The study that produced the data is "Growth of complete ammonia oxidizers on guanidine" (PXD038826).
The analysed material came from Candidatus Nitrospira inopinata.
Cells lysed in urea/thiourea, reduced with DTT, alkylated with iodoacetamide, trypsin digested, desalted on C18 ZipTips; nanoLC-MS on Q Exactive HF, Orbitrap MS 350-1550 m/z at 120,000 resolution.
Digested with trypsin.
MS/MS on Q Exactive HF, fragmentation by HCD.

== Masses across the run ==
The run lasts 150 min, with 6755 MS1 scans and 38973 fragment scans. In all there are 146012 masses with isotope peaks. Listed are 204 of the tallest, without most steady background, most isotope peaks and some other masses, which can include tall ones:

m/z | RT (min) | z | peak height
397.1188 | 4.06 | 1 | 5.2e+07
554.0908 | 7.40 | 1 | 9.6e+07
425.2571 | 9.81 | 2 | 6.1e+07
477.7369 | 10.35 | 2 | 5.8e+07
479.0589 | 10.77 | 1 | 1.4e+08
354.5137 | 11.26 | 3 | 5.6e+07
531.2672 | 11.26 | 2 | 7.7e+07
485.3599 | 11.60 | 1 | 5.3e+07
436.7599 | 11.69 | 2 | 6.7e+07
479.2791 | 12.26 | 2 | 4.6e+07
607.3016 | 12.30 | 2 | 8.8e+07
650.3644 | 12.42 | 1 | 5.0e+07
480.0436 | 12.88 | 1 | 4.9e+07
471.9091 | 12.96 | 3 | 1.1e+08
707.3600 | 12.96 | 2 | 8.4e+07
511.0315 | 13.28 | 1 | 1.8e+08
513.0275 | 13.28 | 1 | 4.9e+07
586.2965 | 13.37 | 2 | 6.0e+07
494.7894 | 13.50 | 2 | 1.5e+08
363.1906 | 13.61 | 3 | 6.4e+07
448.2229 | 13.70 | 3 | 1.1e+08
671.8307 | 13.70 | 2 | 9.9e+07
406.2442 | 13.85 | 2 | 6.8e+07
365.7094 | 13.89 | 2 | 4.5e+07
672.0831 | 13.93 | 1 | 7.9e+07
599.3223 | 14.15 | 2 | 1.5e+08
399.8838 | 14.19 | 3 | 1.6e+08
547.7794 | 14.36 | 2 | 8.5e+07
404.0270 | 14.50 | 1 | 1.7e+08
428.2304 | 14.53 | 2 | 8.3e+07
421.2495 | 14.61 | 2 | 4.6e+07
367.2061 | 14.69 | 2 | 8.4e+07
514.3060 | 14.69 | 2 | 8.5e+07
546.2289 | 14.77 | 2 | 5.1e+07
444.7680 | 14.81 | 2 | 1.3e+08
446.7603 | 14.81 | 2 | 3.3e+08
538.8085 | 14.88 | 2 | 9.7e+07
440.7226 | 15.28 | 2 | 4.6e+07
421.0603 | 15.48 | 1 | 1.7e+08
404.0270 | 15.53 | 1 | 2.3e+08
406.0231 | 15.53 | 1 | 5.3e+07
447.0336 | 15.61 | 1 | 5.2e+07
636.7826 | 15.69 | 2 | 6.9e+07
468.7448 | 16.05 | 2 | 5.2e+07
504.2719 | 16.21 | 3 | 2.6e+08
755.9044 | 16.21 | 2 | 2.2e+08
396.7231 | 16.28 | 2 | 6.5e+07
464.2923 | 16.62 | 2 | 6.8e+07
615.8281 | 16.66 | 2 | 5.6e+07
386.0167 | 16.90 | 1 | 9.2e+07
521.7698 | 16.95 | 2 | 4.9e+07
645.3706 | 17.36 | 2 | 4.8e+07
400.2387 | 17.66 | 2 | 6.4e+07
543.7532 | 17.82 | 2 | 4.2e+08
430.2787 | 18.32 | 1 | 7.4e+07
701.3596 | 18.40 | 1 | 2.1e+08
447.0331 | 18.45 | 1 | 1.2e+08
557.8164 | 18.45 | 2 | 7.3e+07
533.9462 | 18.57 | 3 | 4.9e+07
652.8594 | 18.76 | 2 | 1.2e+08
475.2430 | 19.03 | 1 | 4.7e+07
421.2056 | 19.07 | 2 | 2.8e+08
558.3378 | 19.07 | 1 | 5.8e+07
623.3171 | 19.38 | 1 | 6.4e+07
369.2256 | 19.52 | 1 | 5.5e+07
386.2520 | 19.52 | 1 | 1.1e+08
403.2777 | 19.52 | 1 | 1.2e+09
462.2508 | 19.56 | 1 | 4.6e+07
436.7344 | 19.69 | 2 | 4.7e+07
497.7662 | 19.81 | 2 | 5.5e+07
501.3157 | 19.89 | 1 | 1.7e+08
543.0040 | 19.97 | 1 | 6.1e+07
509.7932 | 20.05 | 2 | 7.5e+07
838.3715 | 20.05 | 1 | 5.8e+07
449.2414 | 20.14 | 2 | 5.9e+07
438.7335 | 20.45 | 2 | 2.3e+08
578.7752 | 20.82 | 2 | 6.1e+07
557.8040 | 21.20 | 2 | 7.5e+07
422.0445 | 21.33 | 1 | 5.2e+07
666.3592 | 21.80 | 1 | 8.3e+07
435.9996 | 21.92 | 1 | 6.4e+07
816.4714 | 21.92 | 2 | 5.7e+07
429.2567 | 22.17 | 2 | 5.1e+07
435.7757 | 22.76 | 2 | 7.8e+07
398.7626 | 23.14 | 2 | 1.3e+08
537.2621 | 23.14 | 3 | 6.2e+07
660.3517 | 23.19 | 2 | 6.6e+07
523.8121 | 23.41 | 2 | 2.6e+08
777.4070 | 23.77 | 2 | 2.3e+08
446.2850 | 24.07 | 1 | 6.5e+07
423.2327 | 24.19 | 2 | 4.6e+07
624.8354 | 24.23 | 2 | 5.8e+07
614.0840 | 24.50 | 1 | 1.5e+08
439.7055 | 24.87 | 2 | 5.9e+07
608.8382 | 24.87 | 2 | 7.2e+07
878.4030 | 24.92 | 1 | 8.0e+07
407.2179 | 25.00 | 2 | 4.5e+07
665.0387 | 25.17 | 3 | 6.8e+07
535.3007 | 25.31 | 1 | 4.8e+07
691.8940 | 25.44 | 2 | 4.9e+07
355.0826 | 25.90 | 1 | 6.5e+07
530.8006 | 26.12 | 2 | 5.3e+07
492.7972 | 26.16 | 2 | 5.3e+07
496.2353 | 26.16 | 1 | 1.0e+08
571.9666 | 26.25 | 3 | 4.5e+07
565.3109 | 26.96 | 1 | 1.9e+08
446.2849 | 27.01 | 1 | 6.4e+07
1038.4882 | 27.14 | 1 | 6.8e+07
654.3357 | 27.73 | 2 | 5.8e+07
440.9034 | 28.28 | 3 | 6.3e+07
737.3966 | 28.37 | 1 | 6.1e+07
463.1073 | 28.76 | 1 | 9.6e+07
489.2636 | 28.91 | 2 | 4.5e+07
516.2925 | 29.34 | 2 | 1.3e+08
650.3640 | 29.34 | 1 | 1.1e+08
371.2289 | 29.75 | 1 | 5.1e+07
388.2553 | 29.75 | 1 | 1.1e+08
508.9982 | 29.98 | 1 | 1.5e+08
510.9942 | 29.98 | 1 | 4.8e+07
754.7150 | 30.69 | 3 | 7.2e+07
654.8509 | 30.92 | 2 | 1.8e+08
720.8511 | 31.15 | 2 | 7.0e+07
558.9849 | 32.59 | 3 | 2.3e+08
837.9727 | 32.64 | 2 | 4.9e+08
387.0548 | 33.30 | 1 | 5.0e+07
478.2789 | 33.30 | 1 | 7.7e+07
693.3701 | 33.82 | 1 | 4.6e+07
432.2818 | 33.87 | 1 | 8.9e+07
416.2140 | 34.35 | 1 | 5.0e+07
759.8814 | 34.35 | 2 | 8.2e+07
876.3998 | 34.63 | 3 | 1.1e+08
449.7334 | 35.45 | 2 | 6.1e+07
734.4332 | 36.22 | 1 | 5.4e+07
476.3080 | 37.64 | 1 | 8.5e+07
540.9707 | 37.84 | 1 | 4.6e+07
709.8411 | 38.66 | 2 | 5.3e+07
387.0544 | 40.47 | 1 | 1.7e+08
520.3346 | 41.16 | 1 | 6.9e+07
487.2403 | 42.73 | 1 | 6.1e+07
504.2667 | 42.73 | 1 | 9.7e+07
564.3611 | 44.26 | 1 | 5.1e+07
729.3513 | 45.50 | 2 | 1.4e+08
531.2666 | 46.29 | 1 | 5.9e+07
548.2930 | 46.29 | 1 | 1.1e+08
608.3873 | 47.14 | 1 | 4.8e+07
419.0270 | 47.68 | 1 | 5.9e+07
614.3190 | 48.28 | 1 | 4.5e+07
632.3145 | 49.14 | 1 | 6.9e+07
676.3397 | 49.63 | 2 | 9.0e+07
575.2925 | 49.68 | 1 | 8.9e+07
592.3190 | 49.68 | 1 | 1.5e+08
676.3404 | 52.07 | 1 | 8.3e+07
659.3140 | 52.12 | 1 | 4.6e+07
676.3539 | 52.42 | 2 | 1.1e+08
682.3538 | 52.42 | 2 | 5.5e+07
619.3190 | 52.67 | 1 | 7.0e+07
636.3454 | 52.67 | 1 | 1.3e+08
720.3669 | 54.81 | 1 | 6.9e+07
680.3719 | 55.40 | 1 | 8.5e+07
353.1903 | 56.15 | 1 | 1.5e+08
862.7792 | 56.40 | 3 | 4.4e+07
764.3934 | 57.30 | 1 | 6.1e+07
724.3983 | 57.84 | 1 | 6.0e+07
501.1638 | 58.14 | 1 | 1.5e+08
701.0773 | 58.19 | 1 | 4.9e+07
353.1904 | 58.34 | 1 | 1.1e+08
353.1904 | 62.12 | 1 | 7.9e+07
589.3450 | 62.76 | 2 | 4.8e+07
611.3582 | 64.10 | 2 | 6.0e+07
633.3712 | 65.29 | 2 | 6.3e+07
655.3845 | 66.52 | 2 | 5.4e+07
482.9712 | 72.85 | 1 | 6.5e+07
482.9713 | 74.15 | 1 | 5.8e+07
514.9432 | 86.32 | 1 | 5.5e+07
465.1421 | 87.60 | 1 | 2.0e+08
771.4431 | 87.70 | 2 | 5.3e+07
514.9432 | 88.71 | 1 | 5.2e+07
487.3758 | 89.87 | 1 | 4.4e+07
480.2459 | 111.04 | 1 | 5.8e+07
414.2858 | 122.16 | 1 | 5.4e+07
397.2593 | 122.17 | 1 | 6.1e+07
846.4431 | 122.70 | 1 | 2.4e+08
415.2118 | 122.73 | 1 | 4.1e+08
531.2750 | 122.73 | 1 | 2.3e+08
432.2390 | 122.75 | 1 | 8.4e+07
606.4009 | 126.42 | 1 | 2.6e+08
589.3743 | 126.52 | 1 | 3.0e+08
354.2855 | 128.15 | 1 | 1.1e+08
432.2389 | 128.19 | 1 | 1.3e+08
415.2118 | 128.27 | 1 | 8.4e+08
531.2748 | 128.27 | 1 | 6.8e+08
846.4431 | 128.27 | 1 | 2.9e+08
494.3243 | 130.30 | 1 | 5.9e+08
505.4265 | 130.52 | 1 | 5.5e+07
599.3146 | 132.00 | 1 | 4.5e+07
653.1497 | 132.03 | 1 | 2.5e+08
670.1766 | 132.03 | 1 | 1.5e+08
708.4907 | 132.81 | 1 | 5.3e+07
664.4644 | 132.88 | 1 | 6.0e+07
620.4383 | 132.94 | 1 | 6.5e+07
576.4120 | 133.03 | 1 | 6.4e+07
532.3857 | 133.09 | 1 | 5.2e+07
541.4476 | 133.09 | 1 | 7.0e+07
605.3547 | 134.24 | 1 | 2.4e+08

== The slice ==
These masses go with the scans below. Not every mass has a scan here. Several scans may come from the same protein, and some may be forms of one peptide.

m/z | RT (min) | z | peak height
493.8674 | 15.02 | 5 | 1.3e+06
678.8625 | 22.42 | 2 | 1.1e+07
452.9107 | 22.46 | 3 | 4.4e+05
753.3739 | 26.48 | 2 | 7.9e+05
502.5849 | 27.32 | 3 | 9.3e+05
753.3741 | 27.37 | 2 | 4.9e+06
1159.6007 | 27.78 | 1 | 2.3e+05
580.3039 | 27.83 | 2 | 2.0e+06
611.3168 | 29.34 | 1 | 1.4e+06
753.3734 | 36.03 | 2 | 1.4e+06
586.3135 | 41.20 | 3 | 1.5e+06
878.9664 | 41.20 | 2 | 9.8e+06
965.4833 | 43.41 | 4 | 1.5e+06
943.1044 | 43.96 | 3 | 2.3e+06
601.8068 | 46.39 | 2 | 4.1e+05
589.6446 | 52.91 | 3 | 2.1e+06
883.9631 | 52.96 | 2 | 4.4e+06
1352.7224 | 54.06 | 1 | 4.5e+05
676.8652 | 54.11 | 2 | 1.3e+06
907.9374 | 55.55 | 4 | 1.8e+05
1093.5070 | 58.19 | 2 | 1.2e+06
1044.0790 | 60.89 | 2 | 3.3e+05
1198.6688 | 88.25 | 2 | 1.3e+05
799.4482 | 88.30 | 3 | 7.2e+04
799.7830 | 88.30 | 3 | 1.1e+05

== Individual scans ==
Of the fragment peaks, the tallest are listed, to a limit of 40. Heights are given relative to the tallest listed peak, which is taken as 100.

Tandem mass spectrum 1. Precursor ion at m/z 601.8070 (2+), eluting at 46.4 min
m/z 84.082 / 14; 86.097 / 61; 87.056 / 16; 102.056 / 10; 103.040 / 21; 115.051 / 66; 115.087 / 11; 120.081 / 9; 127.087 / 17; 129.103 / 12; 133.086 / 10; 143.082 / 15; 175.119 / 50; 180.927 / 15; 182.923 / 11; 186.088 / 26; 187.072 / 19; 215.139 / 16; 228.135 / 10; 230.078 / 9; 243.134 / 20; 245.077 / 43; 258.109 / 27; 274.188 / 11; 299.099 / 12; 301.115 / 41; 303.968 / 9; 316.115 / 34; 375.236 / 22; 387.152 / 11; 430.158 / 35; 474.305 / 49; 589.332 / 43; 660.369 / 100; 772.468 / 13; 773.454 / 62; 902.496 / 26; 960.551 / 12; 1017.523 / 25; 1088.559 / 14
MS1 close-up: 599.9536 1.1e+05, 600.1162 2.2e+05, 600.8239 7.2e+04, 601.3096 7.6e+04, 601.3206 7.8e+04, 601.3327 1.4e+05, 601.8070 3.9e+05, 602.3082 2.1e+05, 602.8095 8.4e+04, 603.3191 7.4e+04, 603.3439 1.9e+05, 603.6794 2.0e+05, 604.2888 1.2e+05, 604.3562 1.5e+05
Top hit: [+43.0058]-AADELADVTVR
Est. probability: 0.90
Explained peaks: 86.097 imm L/I | 87.056 a1 | 102.056 imm E | 115.051 b1 | 175.119 y1 | 186.088 b2 | 187.072 int. AD | 215.139 int. EL-CO | 243.134 int. EL | 245.077 int. DE | 274.188 y2 | 301.115 b3 | 316.115 int. ADE | 375.236 y3 | 430.158 b4 | 474.305 y4 | 589.332 y5 | 660.369 y6 | 773.454 y7 | 902.496 y8 | 1017.523 y9 | 1088.559 y10

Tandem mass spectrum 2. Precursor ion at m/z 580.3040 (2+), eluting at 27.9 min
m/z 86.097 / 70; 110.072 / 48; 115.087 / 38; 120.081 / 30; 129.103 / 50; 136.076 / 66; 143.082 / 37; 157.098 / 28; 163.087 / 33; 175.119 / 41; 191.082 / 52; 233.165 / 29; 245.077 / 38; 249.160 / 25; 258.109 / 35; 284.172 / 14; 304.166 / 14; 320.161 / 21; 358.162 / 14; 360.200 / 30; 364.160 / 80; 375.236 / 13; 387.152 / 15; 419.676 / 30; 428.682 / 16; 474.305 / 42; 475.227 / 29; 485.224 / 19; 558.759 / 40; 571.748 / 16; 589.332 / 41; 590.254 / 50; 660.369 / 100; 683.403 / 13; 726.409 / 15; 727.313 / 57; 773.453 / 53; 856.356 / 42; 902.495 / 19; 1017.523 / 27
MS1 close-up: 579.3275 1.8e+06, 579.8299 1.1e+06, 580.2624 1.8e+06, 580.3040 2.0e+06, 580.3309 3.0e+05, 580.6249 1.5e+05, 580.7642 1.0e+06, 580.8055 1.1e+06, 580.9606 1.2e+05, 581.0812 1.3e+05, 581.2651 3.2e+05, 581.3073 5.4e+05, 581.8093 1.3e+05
Compared with scan 1, this peptide measures about 43.01 Da lighter. Shared peaks include scan 1's y1, y3, y4, y5, y6, y7, y8 and y9. Shifted by that mass: scan 1's b2 to 143.082, b3 to 258.109, b4 to 387.152.
Top hit: AADELADVTVR
Est. probability: 0.99
Explained peaks: 86.097 imm L/I | 115.087 a2 | 143.082 b2 | 175.119 y1 | 258.109 b3 | 358.162 int. DEL | 375.236 y3 | 387.152 b4 | 474.305 y4 | 589.332 y5 | 660.369 y6 | 773.453 y7 | 902.495 y8 | 1017.523 y9

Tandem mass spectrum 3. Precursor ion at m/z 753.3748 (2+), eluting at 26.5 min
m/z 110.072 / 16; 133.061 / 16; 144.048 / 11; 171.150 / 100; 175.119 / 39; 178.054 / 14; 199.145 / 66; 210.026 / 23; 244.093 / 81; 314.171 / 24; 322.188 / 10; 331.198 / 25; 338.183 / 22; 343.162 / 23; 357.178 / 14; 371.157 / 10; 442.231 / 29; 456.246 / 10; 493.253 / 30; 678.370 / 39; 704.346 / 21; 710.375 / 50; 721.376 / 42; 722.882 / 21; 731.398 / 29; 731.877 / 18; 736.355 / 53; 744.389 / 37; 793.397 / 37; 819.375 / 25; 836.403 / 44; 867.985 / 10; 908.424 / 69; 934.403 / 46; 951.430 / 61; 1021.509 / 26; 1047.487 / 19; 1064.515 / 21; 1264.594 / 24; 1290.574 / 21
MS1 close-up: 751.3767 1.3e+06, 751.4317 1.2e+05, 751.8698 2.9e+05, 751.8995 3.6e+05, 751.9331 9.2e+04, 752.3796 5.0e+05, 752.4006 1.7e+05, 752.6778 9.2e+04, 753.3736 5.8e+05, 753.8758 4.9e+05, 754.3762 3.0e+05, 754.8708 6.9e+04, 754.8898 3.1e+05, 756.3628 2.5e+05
Top hit: VVDQIDDGK[+43.0058]GNFR
Est. probability: 0.90
Explained peaks: 171.150 a2 | 175.119 y1 | 199.145 b2 | 244.093 int. DQ | 314.171 b3 | 322.188 y2 | 343.162 int. VDQ | 357.178 int. DQI | 442.231 b4 | 456.246 int. VDQI | 493.253 y4 | 704.346 y6-NH3 | 721.376 y6 | 819.375 y7-NH3 | 836.403 y7 | 934.403 y8-NH3 | 951.430 y8 | 1047.487 y9-NH3 | 1064.515 y9 | 1290.574 y11-NH3

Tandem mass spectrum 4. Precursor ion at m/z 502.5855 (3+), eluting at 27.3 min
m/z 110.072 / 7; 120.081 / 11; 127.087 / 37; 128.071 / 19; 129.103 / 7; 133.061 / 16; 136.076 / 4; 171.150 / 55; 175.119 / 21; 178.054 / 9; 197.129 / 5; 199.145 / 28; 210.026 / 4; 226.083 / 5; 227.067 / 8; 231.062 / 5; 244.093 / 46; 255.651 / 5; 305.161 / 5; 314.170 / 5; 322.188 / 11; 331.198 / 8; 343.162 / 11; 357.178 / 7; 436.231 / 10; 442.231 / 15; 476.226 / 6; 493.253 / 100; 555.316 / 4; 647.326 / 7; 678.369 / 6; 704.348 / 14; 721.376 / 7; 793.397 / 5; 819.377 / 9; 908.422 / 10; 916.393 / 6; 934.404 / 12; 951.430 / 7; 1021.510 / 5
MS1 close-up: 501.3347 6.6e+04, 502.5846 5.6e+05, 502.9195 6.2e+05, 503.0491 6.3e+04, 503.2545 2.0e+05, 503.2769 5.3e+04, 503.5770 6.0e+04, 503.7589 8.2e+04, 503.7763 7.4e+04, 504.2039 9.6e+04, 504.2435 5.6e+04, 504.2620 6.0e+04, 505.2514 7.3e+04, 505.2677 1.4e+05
Top hit: no confident match

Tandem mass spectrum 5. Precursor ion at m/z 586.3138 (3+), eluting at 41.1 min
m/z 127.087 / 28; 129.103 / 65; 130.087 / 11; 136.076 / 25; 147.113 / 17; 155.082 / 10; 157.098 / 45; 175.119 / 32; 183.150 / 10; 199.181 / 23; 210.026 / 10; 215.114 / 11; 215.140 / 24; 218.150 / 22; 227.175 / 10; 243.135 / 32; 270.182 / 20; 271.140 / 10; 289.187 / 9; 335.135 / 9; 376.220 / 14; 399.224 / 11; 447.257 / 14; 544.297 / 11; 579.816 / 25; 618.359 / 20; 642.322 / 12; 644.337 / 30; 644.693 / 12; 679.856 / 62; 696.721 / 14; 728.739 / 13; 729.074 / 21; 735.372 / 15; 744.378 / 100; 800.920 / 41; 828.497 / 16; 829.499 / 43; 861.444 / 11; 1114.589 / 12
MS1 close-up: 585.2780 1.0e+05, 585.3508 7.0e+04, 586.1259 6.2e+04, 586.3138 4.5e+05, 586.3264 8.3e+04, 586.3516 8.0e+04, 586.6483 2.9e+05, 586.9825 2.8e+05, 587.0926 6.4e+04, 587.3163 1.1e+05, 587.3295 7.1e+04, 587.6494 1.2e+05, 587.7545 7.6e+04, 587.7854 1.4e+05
Top hit: [+43.0058]-LIEAEAARDQAVASAAK
Est. probability: 0.85
Explained peaks: 129.103 a1 | 130.087 y1-NH3 | 147.113 y1 | 157.098 b1 | 215.140 int. IE-CO | 218.150 y2 | 243.135 int. IE | 270.182 b2 | 289.187 y3 | 376.220 y4 | 399.224 b3 | 447.257 y5 | 544.297 y11++ | 579.816 y12++ | 644.337 y13++ | 679.856 y14++ | 735.372 y15-H2O++ | 744.378 y15++ | 800.920 y16++

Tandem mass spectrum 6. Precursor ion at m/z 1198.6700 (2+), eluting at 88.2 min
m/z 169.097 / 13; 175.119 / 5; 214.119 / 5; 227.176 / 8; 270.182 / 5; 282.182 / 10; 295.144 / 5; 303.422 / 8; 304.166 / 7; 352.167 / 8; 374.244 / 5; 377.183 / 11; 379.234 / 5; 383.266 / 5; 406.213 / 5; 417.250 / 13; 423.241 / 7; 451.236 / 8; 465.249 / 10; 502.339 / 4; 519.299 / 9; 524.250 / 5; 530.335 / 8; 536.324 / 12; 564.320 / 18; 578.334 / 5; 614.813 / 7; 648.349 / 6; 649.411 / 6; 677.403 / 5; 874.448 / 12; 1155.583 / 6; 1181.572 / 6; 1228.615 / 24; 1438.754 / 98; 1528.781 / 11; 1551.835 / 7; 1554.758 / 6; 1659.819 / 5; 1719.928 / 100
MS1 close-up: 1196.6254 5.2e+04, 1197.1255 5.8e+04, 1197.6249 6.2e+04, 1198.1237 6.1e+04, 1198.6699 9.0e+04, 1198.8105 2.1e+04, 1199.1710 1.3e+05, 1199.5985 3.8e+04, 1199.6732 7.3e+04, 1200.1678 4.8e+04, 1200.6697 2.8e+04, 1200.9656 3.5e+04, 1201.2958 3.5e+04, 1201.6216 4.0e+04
Top hit: ILFFGVPAIPLPAWPELMAGTR
Est. probability: 0.90
Explained peaks: 169.097 int. PA | 175.119 y1 | 227.176 b2 | 282.182 int. PAI | 295.144 int. FF | 304.166 int. FGV | 352.167 int. FFG | 374.244 b3 | 379.234 int. PAIP | 451.236 int. FFGV | 465.249 int. LFFG | 578.334 b5 | 614.813 y11++ | 648.349 y6 | 649.411 a6 | 677.403 b6 | 874.448 y8 | 1228.615 y11 | 1438.754 y13 | 1551.835 y14 | 1719.928 y16

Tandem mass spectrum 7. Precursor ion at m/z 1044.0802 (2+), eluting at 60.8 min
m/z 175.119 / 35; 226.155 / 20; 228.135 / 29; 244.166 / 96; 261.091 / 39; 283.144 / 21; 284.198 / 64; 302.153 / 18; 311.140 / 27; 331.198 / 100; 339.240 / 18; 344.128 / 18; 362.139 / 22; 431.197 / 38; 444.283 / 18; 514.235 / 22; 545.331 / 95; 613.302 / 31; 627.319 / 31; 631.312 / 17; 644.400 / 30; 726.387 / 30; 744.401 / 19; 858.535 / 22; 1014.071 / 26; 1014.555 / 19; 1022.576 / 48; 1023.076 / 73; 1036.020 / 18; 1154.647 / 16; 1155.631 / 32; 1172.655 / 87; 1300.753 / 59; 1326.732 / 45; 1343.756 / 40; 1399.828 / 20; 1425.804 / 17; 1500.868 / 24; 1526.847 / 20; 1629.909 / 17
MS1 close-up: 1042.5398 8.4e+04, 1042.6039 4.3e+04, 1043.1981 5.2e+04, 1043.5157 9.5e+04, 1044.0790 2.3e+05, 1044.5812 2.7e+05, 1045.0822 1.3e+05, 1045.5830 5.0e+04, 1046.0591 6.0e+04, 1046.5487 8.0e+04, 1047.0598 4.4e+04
Top hit: unassigned

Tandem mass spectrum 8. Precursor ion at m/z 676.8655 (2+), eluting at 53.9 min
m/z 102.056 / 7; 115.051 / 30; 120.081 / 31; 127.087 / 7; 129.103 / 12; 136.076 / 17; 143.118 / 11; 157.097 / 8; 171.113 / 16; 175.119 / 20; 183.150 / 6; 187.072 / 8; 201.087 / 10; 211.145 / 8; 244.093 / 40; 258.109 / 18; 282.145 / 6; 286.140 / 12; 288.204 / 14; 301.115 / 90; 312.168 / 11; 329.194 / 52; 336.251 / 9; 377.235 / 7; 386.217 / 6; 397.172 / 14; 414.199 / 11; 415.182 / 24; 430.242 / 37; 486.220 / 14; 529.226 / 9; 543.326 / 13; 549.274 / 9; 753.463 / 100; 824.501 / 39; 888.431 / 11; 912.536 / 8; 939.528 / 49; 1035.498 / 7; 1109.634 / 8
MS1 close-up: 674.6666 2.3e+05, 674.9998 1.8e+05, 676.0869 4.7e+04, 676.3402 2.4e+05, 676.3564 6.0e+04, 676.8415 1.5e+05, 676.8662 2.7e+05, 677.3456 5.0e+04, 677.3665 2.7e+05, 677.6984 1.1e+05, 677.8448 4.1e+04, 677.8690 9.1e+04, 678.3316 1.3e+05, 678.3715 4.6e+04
Top hit: [+43.0058]-AEGLDAPLLTPGR
Est. probability: 0.85
Explained peaks: 102.056 imm E | 115.051 b1 | 143.118 int. GL-CO | 171.113 int. GL | 175.119 y1 | 183.150 int. PL-CO | 187.072 int. EG | 211.145 int. PL | 244.093 b2 | 286.140 int. GLD | 301.115 b3 | 312.168 y3-NH3 | 329.194 y3 | 377.235 y7++ | 414.199 b4 | 415.182 int. EGLD | 430.242 y4 | 529.226 b5 | 543.326 y5 | 753.463 y7 | 824.501 y8 | 939.528 y9 | 1109.634 y11

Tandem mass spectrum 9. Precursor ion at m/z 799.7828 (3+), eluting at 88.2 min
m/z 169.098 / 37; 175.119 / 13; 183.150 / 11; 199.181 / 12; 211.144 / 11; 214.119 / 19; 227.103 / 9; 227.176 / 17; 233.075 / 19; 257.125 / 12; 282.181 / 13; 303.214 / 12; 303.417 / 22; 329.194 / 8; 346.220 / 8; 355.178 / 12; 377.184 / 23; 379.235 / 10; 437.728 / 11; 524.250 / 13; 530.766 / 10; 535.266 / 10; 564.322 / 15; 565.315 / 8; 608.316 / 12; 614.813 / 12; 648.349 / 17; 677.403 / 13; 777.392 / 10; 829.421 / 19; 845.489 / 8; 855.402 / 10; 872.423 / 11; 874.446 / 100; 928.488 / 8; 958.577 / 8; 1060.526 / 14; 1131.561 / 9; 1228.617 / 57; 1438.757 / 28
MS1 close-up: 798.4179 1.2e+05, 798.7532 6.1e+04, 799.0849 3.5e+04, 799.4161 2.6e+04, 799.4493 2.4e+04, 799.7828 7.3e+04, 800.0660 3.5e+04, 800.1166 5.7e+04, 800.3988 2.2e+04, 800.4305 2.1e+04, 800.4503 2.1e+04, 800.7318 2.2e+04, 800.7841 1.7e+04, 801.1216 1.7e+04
Top hit: ILFFGVPAIPLPAWPELMAGTR via the M+1 peak
Est. probability: 0.99
Explained peaks: 169.098 int. PA | 175.119 y1 | 183.150 int. IP-CO | 199.181 a2 | 211.144 int. IP | 227.103 int. PE | 227.176 b2 | 282.181 int. PAI | 355.178 int. PAW | 379.235 int. PAIP | 437.728 y8++ | 530.766 y9++ | 535.266 y5 | 565.315 int. PLPAW | 614.813 y11++ | 648.349 y6 | 677.403 b6 | 777.392 y7 | 845.489 b8 | 874.446 y8 | 958.577 b9 | 1060.526 y9 | 1131.561 y10 | 1228.617 y11 | 1438.757 y13

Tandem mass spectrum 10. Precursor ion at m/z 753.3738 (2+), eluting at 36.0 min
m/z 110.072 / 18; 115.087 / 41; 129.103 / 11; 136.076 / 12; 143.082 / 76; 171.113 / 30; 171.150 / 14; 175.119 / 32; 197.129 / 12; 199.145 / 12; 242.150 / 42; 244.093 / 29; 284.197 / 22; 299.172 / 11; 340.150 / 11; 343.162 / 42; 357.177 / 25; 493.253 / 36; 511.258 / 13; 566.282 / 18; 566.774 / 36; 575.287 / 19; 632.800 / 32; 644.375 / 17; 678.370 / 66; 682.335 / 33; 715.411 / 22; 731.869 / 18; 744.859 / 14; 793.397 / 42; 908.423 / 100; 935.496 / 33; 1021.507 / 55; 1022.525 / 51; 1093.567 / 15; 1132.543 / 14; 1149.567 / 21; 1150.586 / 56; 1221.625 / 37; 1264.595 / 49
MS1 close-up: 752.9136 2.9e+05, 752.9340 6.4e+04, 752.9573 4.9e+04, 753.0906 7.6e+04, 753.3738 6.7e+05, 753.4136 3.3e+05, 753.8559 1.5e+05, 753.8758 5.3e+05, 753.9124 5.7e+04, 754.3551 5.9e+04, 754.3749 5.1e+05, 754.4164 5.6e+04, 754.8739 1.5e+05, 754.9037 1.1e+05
Top hit: [+43.0058]-VVDQIDDGKGNFR
Est. probability: 0.85
Explained peaks: 115.087 a1 | 143.082 b1 | 175.119 y1 | 242.150 b2 | 244.093 int. DQ | 343.162 int. VDQ | 357.177 b3 | 493.253 y4 | 511.258 y9++ | 566.282 y10-H2O++ | 566.774 y10-NH3++ | 575.287 y10++ | 632.800 y11++ | 678.370 y6 | 682.335 y12++ | 744.859 precursor-NH3++ | 793.397 y7 | 908.423 y8 | 1021.507 y9 | 1132.543 y10-NH3 | 1149.567 y10 | 1264.595 y11

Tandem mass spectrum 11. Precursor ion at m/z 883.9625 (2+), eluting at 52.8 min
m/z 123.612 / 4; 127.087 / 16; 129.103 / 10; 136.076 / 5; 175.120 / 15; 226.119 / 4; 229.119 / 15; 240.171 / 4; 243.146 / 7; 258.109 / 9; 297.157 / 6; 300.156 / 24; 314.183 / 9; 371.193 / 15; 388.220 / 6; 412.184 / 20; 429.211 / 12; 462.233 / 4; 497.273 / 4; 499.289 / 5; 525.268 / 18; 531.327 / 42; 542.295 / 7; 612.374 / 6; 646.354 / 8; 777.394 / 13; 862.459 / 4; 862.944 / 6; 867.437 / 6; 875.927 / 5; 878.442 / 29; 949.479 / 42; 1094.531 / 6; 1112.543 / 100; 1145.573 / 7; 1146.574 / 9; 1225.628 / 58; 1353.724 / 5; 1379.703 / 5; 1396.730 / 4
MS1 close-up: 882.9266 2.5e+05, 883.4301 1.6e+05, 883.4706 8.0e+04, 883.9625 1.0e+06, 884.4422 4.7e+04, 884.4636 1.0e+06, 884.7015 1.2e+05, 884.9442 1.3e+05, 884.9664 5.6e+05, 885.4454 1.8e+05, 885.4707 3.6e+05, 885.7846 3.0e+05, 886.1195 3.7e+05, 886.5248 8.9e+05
Top hit: IDAAK[+43.0058]IYATMDGTVVR
Est. probability: 0.90
Explained peaks: 136.076 imm Y | 175.120 y1 | 229.119 b2 | 243.146 int. AK[+43.0058] | 258.109 int. DAA | 300.156 b3 | 314.183 int. AAK[+43.0058] | 371.193 b4 | 429.211 int. DAAK[+43.0058] | 525.268 b5-NH3 | 531.327 y5 | 542.295 b5 | 646.354 y6 | 777.394 y7 | 878.442 y8 | 949.479 y9 | 1094.531 y10-H2O | 1112.543 y10 | 1225.628 y11 | 1379.703 y12-NH3 | 1396.730 y12

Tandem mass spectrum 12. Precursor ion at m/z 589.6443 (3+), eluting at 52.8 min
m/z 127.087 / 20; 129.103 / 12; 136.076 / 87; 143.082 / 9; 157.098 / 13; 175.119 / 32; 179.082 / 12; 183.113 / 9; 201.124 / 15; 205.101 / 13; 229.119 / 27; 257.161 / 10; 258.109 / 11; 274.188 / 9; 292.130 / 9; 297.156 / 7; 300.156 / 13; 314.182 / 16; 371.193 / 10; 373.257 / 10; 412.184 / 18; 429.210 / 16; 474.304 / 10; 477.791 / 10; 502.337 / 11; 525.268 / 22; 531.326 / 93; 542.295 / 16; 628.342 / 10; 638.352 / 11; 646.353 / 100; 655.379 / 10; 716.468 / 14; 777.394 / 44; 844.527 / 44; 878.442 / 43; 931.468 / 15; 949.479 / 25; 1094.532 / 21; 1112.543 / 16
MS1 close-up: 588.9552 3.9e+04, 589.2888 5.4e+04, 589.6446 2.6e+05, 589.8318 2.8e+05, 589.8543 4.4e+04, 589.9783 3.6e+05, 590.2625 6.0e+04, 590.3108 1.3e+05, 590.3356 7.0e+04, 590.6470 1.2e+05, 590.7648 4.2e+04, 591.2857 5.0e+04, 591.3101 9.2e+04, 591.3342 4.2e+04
The same neutral mass as scan 11, at another charge and at about the same time. Recurring here: that scan's b5, y1, y5, y6, y7, y8, y9 and y10.
Top hit: IDAAK[+43.0058]IYATMDGTVVR
Est. probability: 0.90
Explained peaks: 136.076 imm Y | 143.082 int. AA | 175.119 y1 | 201.124 a2 | 229.119 b2 | 257.161 y2-NH3 | 258.109 int. DAA | 274.188 y2 | 300.156 b3 | 314.182 int. AAK[+43.0058] | 371.193 b4 | 373.257 y3 | 429.210 int. DAAK[+43.0058] | 474.304 y4 | 525.268 b5-NH3 | 531.326 y5 | 542.295 b5 | 628.342 y6-H2O | 638.352 b6-NH3 | 646.353 y6 | 655.379 b6 | 777.394 y7 | 878.442 y8 | 931.468 y9-H2O | 949.479 y9 | 1094.532 y10-H2O | 1112.543 y10

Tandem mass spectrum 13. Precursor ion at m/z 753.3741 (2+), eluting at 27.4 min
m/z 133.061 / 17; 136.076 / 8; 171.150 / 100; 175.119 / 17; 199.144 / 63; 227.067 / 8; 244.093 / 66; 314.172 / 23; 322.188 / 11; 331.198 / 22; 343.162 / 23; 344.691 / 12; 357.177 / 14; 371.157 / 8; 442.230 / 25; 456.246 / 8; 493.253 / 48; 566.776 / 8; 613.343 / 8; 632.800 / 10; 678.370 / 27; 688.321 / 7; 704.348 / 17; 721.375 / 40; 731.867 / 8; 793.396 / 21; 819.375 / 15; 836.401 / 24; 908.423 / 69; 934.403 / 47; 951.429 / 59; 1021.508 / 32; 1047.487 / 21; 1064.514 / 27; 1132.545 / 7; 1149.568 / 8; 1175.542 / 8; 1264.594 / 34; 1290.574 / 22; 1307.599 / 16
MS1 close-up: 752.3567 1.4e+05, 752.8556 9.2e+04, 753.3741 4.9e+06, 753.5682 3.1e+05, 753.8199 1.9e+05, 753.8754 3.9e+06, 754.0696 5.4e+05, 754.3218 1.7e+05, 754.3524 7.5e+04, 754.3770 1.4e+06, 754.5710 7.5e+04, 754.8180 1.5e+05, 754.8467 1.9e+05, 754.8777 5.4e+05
The same precursor as scan 3. Shared peaks include that scan's b4, y1, y2, y4, y6, y7, y8 and y9.
Top hit: VVDQIDDGK[+43.0058]GNFR
Est. probability: 0.90
Explained peaks: 171.150 a2 | 175.119 y1 | 199.144 b2 | 244.093 int. DQ | 314.172 b3 | 322.188 y2 | 343.162 int. VDQ | 357.177 int. DQI | 442.230 b4 | 456.246 int. VDQI | 493.253 y4 | 704.348 y6-NH3 | 721.375 y6 | 819.375 y7-NH3 | 836.401 y7 | 934.403 y8-NH3 | 951.429 y8 | 1047.487 y9-NH3 | 1064.514 y9 | 1175.542 y10-NH3 | 1290.574 y11-NH3 | 1307.599 y11

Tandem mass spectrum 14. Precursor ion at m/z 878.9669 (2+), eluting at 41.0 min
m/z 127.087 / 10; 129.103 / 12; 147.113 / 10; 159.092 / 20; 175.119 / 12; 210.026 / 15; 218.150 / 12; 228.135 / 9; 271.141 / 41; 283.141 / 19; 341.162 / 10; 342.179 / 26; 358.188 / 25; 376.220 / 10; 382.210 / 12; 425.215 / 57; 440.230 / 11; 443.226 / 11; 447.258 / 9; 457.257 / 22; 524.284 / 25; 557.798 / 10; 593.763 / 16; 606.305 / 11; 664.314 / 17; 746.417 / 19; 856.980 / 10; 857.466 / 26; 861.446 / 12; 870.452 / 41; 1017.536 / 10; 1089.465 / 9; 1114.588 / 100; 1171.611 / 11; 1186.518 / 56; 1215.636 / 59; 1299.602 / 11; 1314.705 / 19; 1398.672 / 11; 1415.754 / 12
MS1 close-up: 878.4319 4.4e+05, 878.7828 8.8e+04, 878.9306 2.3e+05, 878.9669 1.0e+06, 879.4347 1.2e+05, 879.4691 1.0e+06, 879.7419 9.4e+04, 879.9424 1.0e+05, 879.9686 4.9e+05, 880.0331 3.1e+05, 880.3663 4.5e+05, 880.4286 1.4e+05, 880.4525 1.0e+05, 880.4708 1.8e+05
Top hit: [+43.0058]-LIEAEAARDQAVASAAK
Est. probability: 0.30
Explained peaks: 129.103 a1 | 147.113 y1 | 218.150 y2 | 376.220 y4 | 447.258 y5 | 606.305 b11++ | 870.452 precursor-NH3++

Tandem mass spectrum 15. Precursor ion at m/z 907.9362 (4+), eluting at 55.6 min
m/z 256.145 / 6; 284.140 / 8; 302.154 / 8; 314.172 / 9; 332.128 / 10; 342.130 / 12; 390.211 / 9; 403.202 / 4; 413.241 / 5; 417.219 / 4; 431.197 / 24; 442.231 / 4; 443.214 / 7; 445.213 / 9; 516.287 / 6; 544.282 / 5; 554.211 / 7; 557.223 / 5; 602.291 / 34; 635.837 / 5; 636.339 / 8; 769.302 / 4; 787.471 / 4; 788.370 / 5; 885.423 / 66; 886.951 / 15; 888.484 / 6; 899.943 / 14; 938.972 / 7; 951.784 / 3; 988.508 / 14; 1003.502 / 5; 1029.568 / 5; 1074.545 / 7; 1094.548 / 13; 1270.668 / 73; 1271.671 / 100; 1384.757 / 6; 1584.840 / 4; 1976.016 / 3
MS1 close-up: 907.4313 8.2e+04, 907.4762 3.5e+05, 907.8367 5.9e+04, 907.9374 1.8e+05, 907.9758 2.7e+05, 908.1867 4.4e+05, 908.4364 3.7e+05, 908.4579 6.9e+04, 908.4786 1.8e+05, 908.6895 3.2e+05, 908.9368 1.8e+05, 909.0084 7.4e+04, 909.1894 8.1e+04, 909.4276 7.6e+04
Top hit: VVDQIDDGKGNFRFWVVPDPEDSQPWPDQSR
Est. probability: 0.90
Explained peaks: 314.172 b3 | 342.130 int. DPE | 390.211 y3 | 442.231 b4 | 443.214 y7++ | 554.211 int. PDPED | 557.223 int. PEDSQ | 602.291 y5 | 788.370 y6 | 885.423 y7 | 938.972 b16++ | 988.508 b17++ | 1094.548 b19++ | 1976.016 b17

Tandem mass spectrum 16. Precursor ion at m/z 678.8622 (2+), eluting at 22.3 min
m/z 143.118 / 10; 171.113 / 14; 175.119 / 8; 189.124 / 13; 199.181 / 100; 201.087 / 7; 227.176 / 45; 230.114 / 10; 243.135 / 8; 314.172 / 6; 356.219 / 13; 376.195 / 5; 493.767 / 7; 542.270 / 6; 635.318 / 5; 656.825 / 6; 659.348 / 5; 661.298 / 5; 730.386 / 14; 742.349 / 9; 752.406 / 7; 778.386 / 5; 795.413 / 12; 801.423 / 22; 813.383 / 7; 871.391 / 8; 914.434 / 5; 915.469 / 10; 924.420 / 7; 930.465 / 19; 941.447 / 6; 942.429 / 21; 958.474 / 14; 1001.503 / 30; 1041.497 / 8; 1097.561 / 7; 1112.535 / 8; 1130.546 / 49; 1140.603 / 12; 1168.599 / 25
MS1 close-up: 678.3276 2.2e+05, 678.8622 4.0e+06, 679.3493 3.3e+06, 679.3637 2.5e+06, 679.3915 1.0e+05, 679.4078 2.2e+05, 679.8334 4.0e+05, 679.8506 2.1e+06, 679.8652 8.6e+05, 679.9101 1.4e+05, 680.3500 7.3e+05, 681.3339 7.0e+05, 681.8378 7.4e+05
Top hit: LIEAEAARDQAVA
Est. probability: 0.99
Explained peaks: 171.113 y2-H2O | 189.124 y2 | 199.181 a2 | 201.087 int. EA | 227.176 b2 | 243.135 int. IE | 314.172 int. IEA | 356.219 b3 | 659.348 y6 | 730.386 y7 | 801.423 y8 | 930.465 y9 | 1001.503 y10 | 1097.561 b10 | 1112.535 y11-H2O | 1130.546 y11 | 1140.603 a11 | 1168.599 b11

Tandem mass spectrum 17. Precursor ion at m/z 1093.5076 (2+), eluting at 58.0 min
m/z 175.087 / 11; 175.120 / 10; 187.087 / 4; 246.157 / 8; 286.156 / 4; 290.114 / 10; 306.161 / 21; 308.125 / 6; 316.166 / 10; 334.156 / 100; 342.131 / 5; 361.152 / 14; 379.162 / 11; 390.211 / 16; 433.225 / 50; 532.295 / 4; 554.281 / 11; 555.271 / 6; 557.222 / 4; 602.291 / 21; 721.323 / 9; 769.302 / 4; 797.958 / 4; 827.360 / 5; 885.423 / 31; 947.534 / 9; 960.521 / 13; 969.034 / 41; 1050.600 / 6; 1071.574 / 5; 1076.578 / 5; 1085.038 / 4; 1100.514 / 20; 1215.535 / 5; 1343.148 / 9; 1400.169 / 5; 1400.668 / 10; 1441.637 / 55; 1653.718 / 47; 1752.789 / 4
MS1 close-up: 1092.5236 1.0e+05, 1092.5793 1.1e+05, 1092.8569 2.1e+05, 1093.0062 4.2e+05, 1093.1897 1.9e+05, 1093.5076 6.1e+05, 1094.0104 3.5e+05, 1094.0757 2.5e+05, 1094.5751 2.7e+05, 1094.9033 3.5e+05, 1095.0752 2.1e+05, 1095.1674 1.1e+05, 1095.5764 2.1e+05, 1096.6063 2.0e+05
Top hit: FWVVPDPEDSQPWPDQSR via the M+1 peak
Est. probability: 0.99
Explained peaks: 175.120 y1 | 286.156 int. WV | 306.161 a2 | 334.156 b2 | 342.131 int. DPE | 390.211 y3 | 433.225 b3 | 532.295 b4 | 557.222 int. PEDSQ | 602.291 y5 | 721.323 y12++ | 827.360 y14++ | 885.423 y7 | 1100.514 y9 | 1215.535 y10 | 1441.637 y12 | 1653.718 y14 | 1752.789 y15

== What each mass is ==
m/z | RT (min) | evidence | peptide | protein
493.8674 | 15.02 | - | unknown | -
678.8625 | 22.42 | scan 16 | LIEAEAARDQAVA | Putative Efflux transporter, membrane fusion protein (A0A0S4KQK5)
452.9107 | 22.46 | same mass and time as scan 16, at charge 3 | LIEAEAARDQAVA | Putative Efflux transporter, membrane fusion protein (A0A0S4KQK5)
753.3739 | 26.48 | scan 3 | VVDQIDDGK[+43.0058]GNFR | Putative Efflux transporter, membrane fusion protein (A0A0S4KQK5)
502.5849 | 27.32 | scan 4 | unknown | -
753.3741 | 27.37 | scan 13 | VVDQIDDGK[+43.0058]GNFR | Putative Efflux transporter, membrane fusion protein (A0A0S4KQK5)
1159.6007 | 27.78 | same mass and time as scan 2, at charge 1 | AADELADVTVR | Putative Efflux transporter, membrane fusion protein (A0A0S4KQK5)
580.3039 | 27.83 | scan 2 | AADELADVTVR | Putative Efflux transporter, membrane fusion protein (A0A0S4KQK5)
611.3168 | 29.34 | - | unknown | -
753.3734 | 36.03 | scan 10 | [+43.0058]-VVDQIDDGKGNFR | Putative Efflux transporter, membrane fusion protein (A0A0S4KQK5)
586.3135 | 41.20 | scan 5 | [+43.0058]-LIEAEAARDQAVASAAK | Putative Efflux transporter, membrane fusion protein (A0A0S4KQK5)
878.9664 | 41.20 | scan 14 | [+43.0058]-LIEAEAARDQAVASAAK (only a guess) | Putative Efflux transporter, membrane fusion protein (A0A0S4KQK5), if the peptide is right
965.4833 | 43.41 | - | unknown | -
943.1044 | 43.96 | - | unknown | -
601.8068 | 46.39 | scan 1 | [+43.0058]-AADELADVTVR | Putative Efflux transporter, membrane fusion protein (A0A0S4KQK5)
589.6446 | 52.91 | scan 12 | IDAAK[+43.0058]IYATMDGTVVR | Putative Efflux transporter, membrane fusion protein (A0A0S4KQK5)
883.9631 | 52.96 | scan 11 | IDAAK[+43.0058]IYATMDGTVVR | Putative Efflux transporter, membrane fusion protein (A0A0S4KQK5)
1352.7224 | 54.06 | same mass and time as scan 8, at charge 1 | [+43.0058]-AEGLDAPLLTPGR | Putative Efflux transporter, membrane fusion protein (A0A0S4KQK5)
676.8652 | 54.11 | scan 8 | [+43.0058]-AEGLDAPLLTPGR | Putative Efflux transporter, membrane fusion protein (A0A0S4KQK5)
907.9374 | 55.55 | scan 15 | VVDQIDDGKGNFRFWVVPDPEDSQPWPDQSR | Putative Efflux transporter, membrane fusion protein (A0A0S4KQK5)
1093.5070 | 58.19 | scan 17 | FWVVPDPEDSQPWPDQSR via the M+1 peak | Putative Efflux transporter, membrane fusion protein (A0A0S4KQK5)
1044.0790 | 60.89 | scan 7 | unknown | -
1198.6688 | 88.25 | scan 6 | ILFFGVPAIPLPAWPELMAGTR | Putative Efflux transporter, membrane fusion protein (A0A0S4KQK5)
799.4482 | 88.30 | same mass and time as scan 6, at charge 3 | ILFFGVPAIPLPAWPELMAGTR | Putative Efflux transporter, membrane fusion protein (A0A0S4KQK5)
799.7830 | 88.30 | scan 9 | ILFFGVPAIPLPAWPELMAGTR via the M+1 peak | Putative Efflux transporter, membrane fusion protein (A0A0S4KQK5)

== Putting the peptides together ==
- Scans 1, 2, 3, 5, 6, 8, 9, 10, 11, 12, 13, 15, 16 and 17: 9 peptides of Putative Efflux transporter, membrane fusion protein (NITINOP_0488, A0A0S4KQK5, Candidatus Nitrospira). These scans cover residues 271-298, 306-321, 353-365, 369-390 and 396-426 of its 480 residues. Scan 14 may belong here too.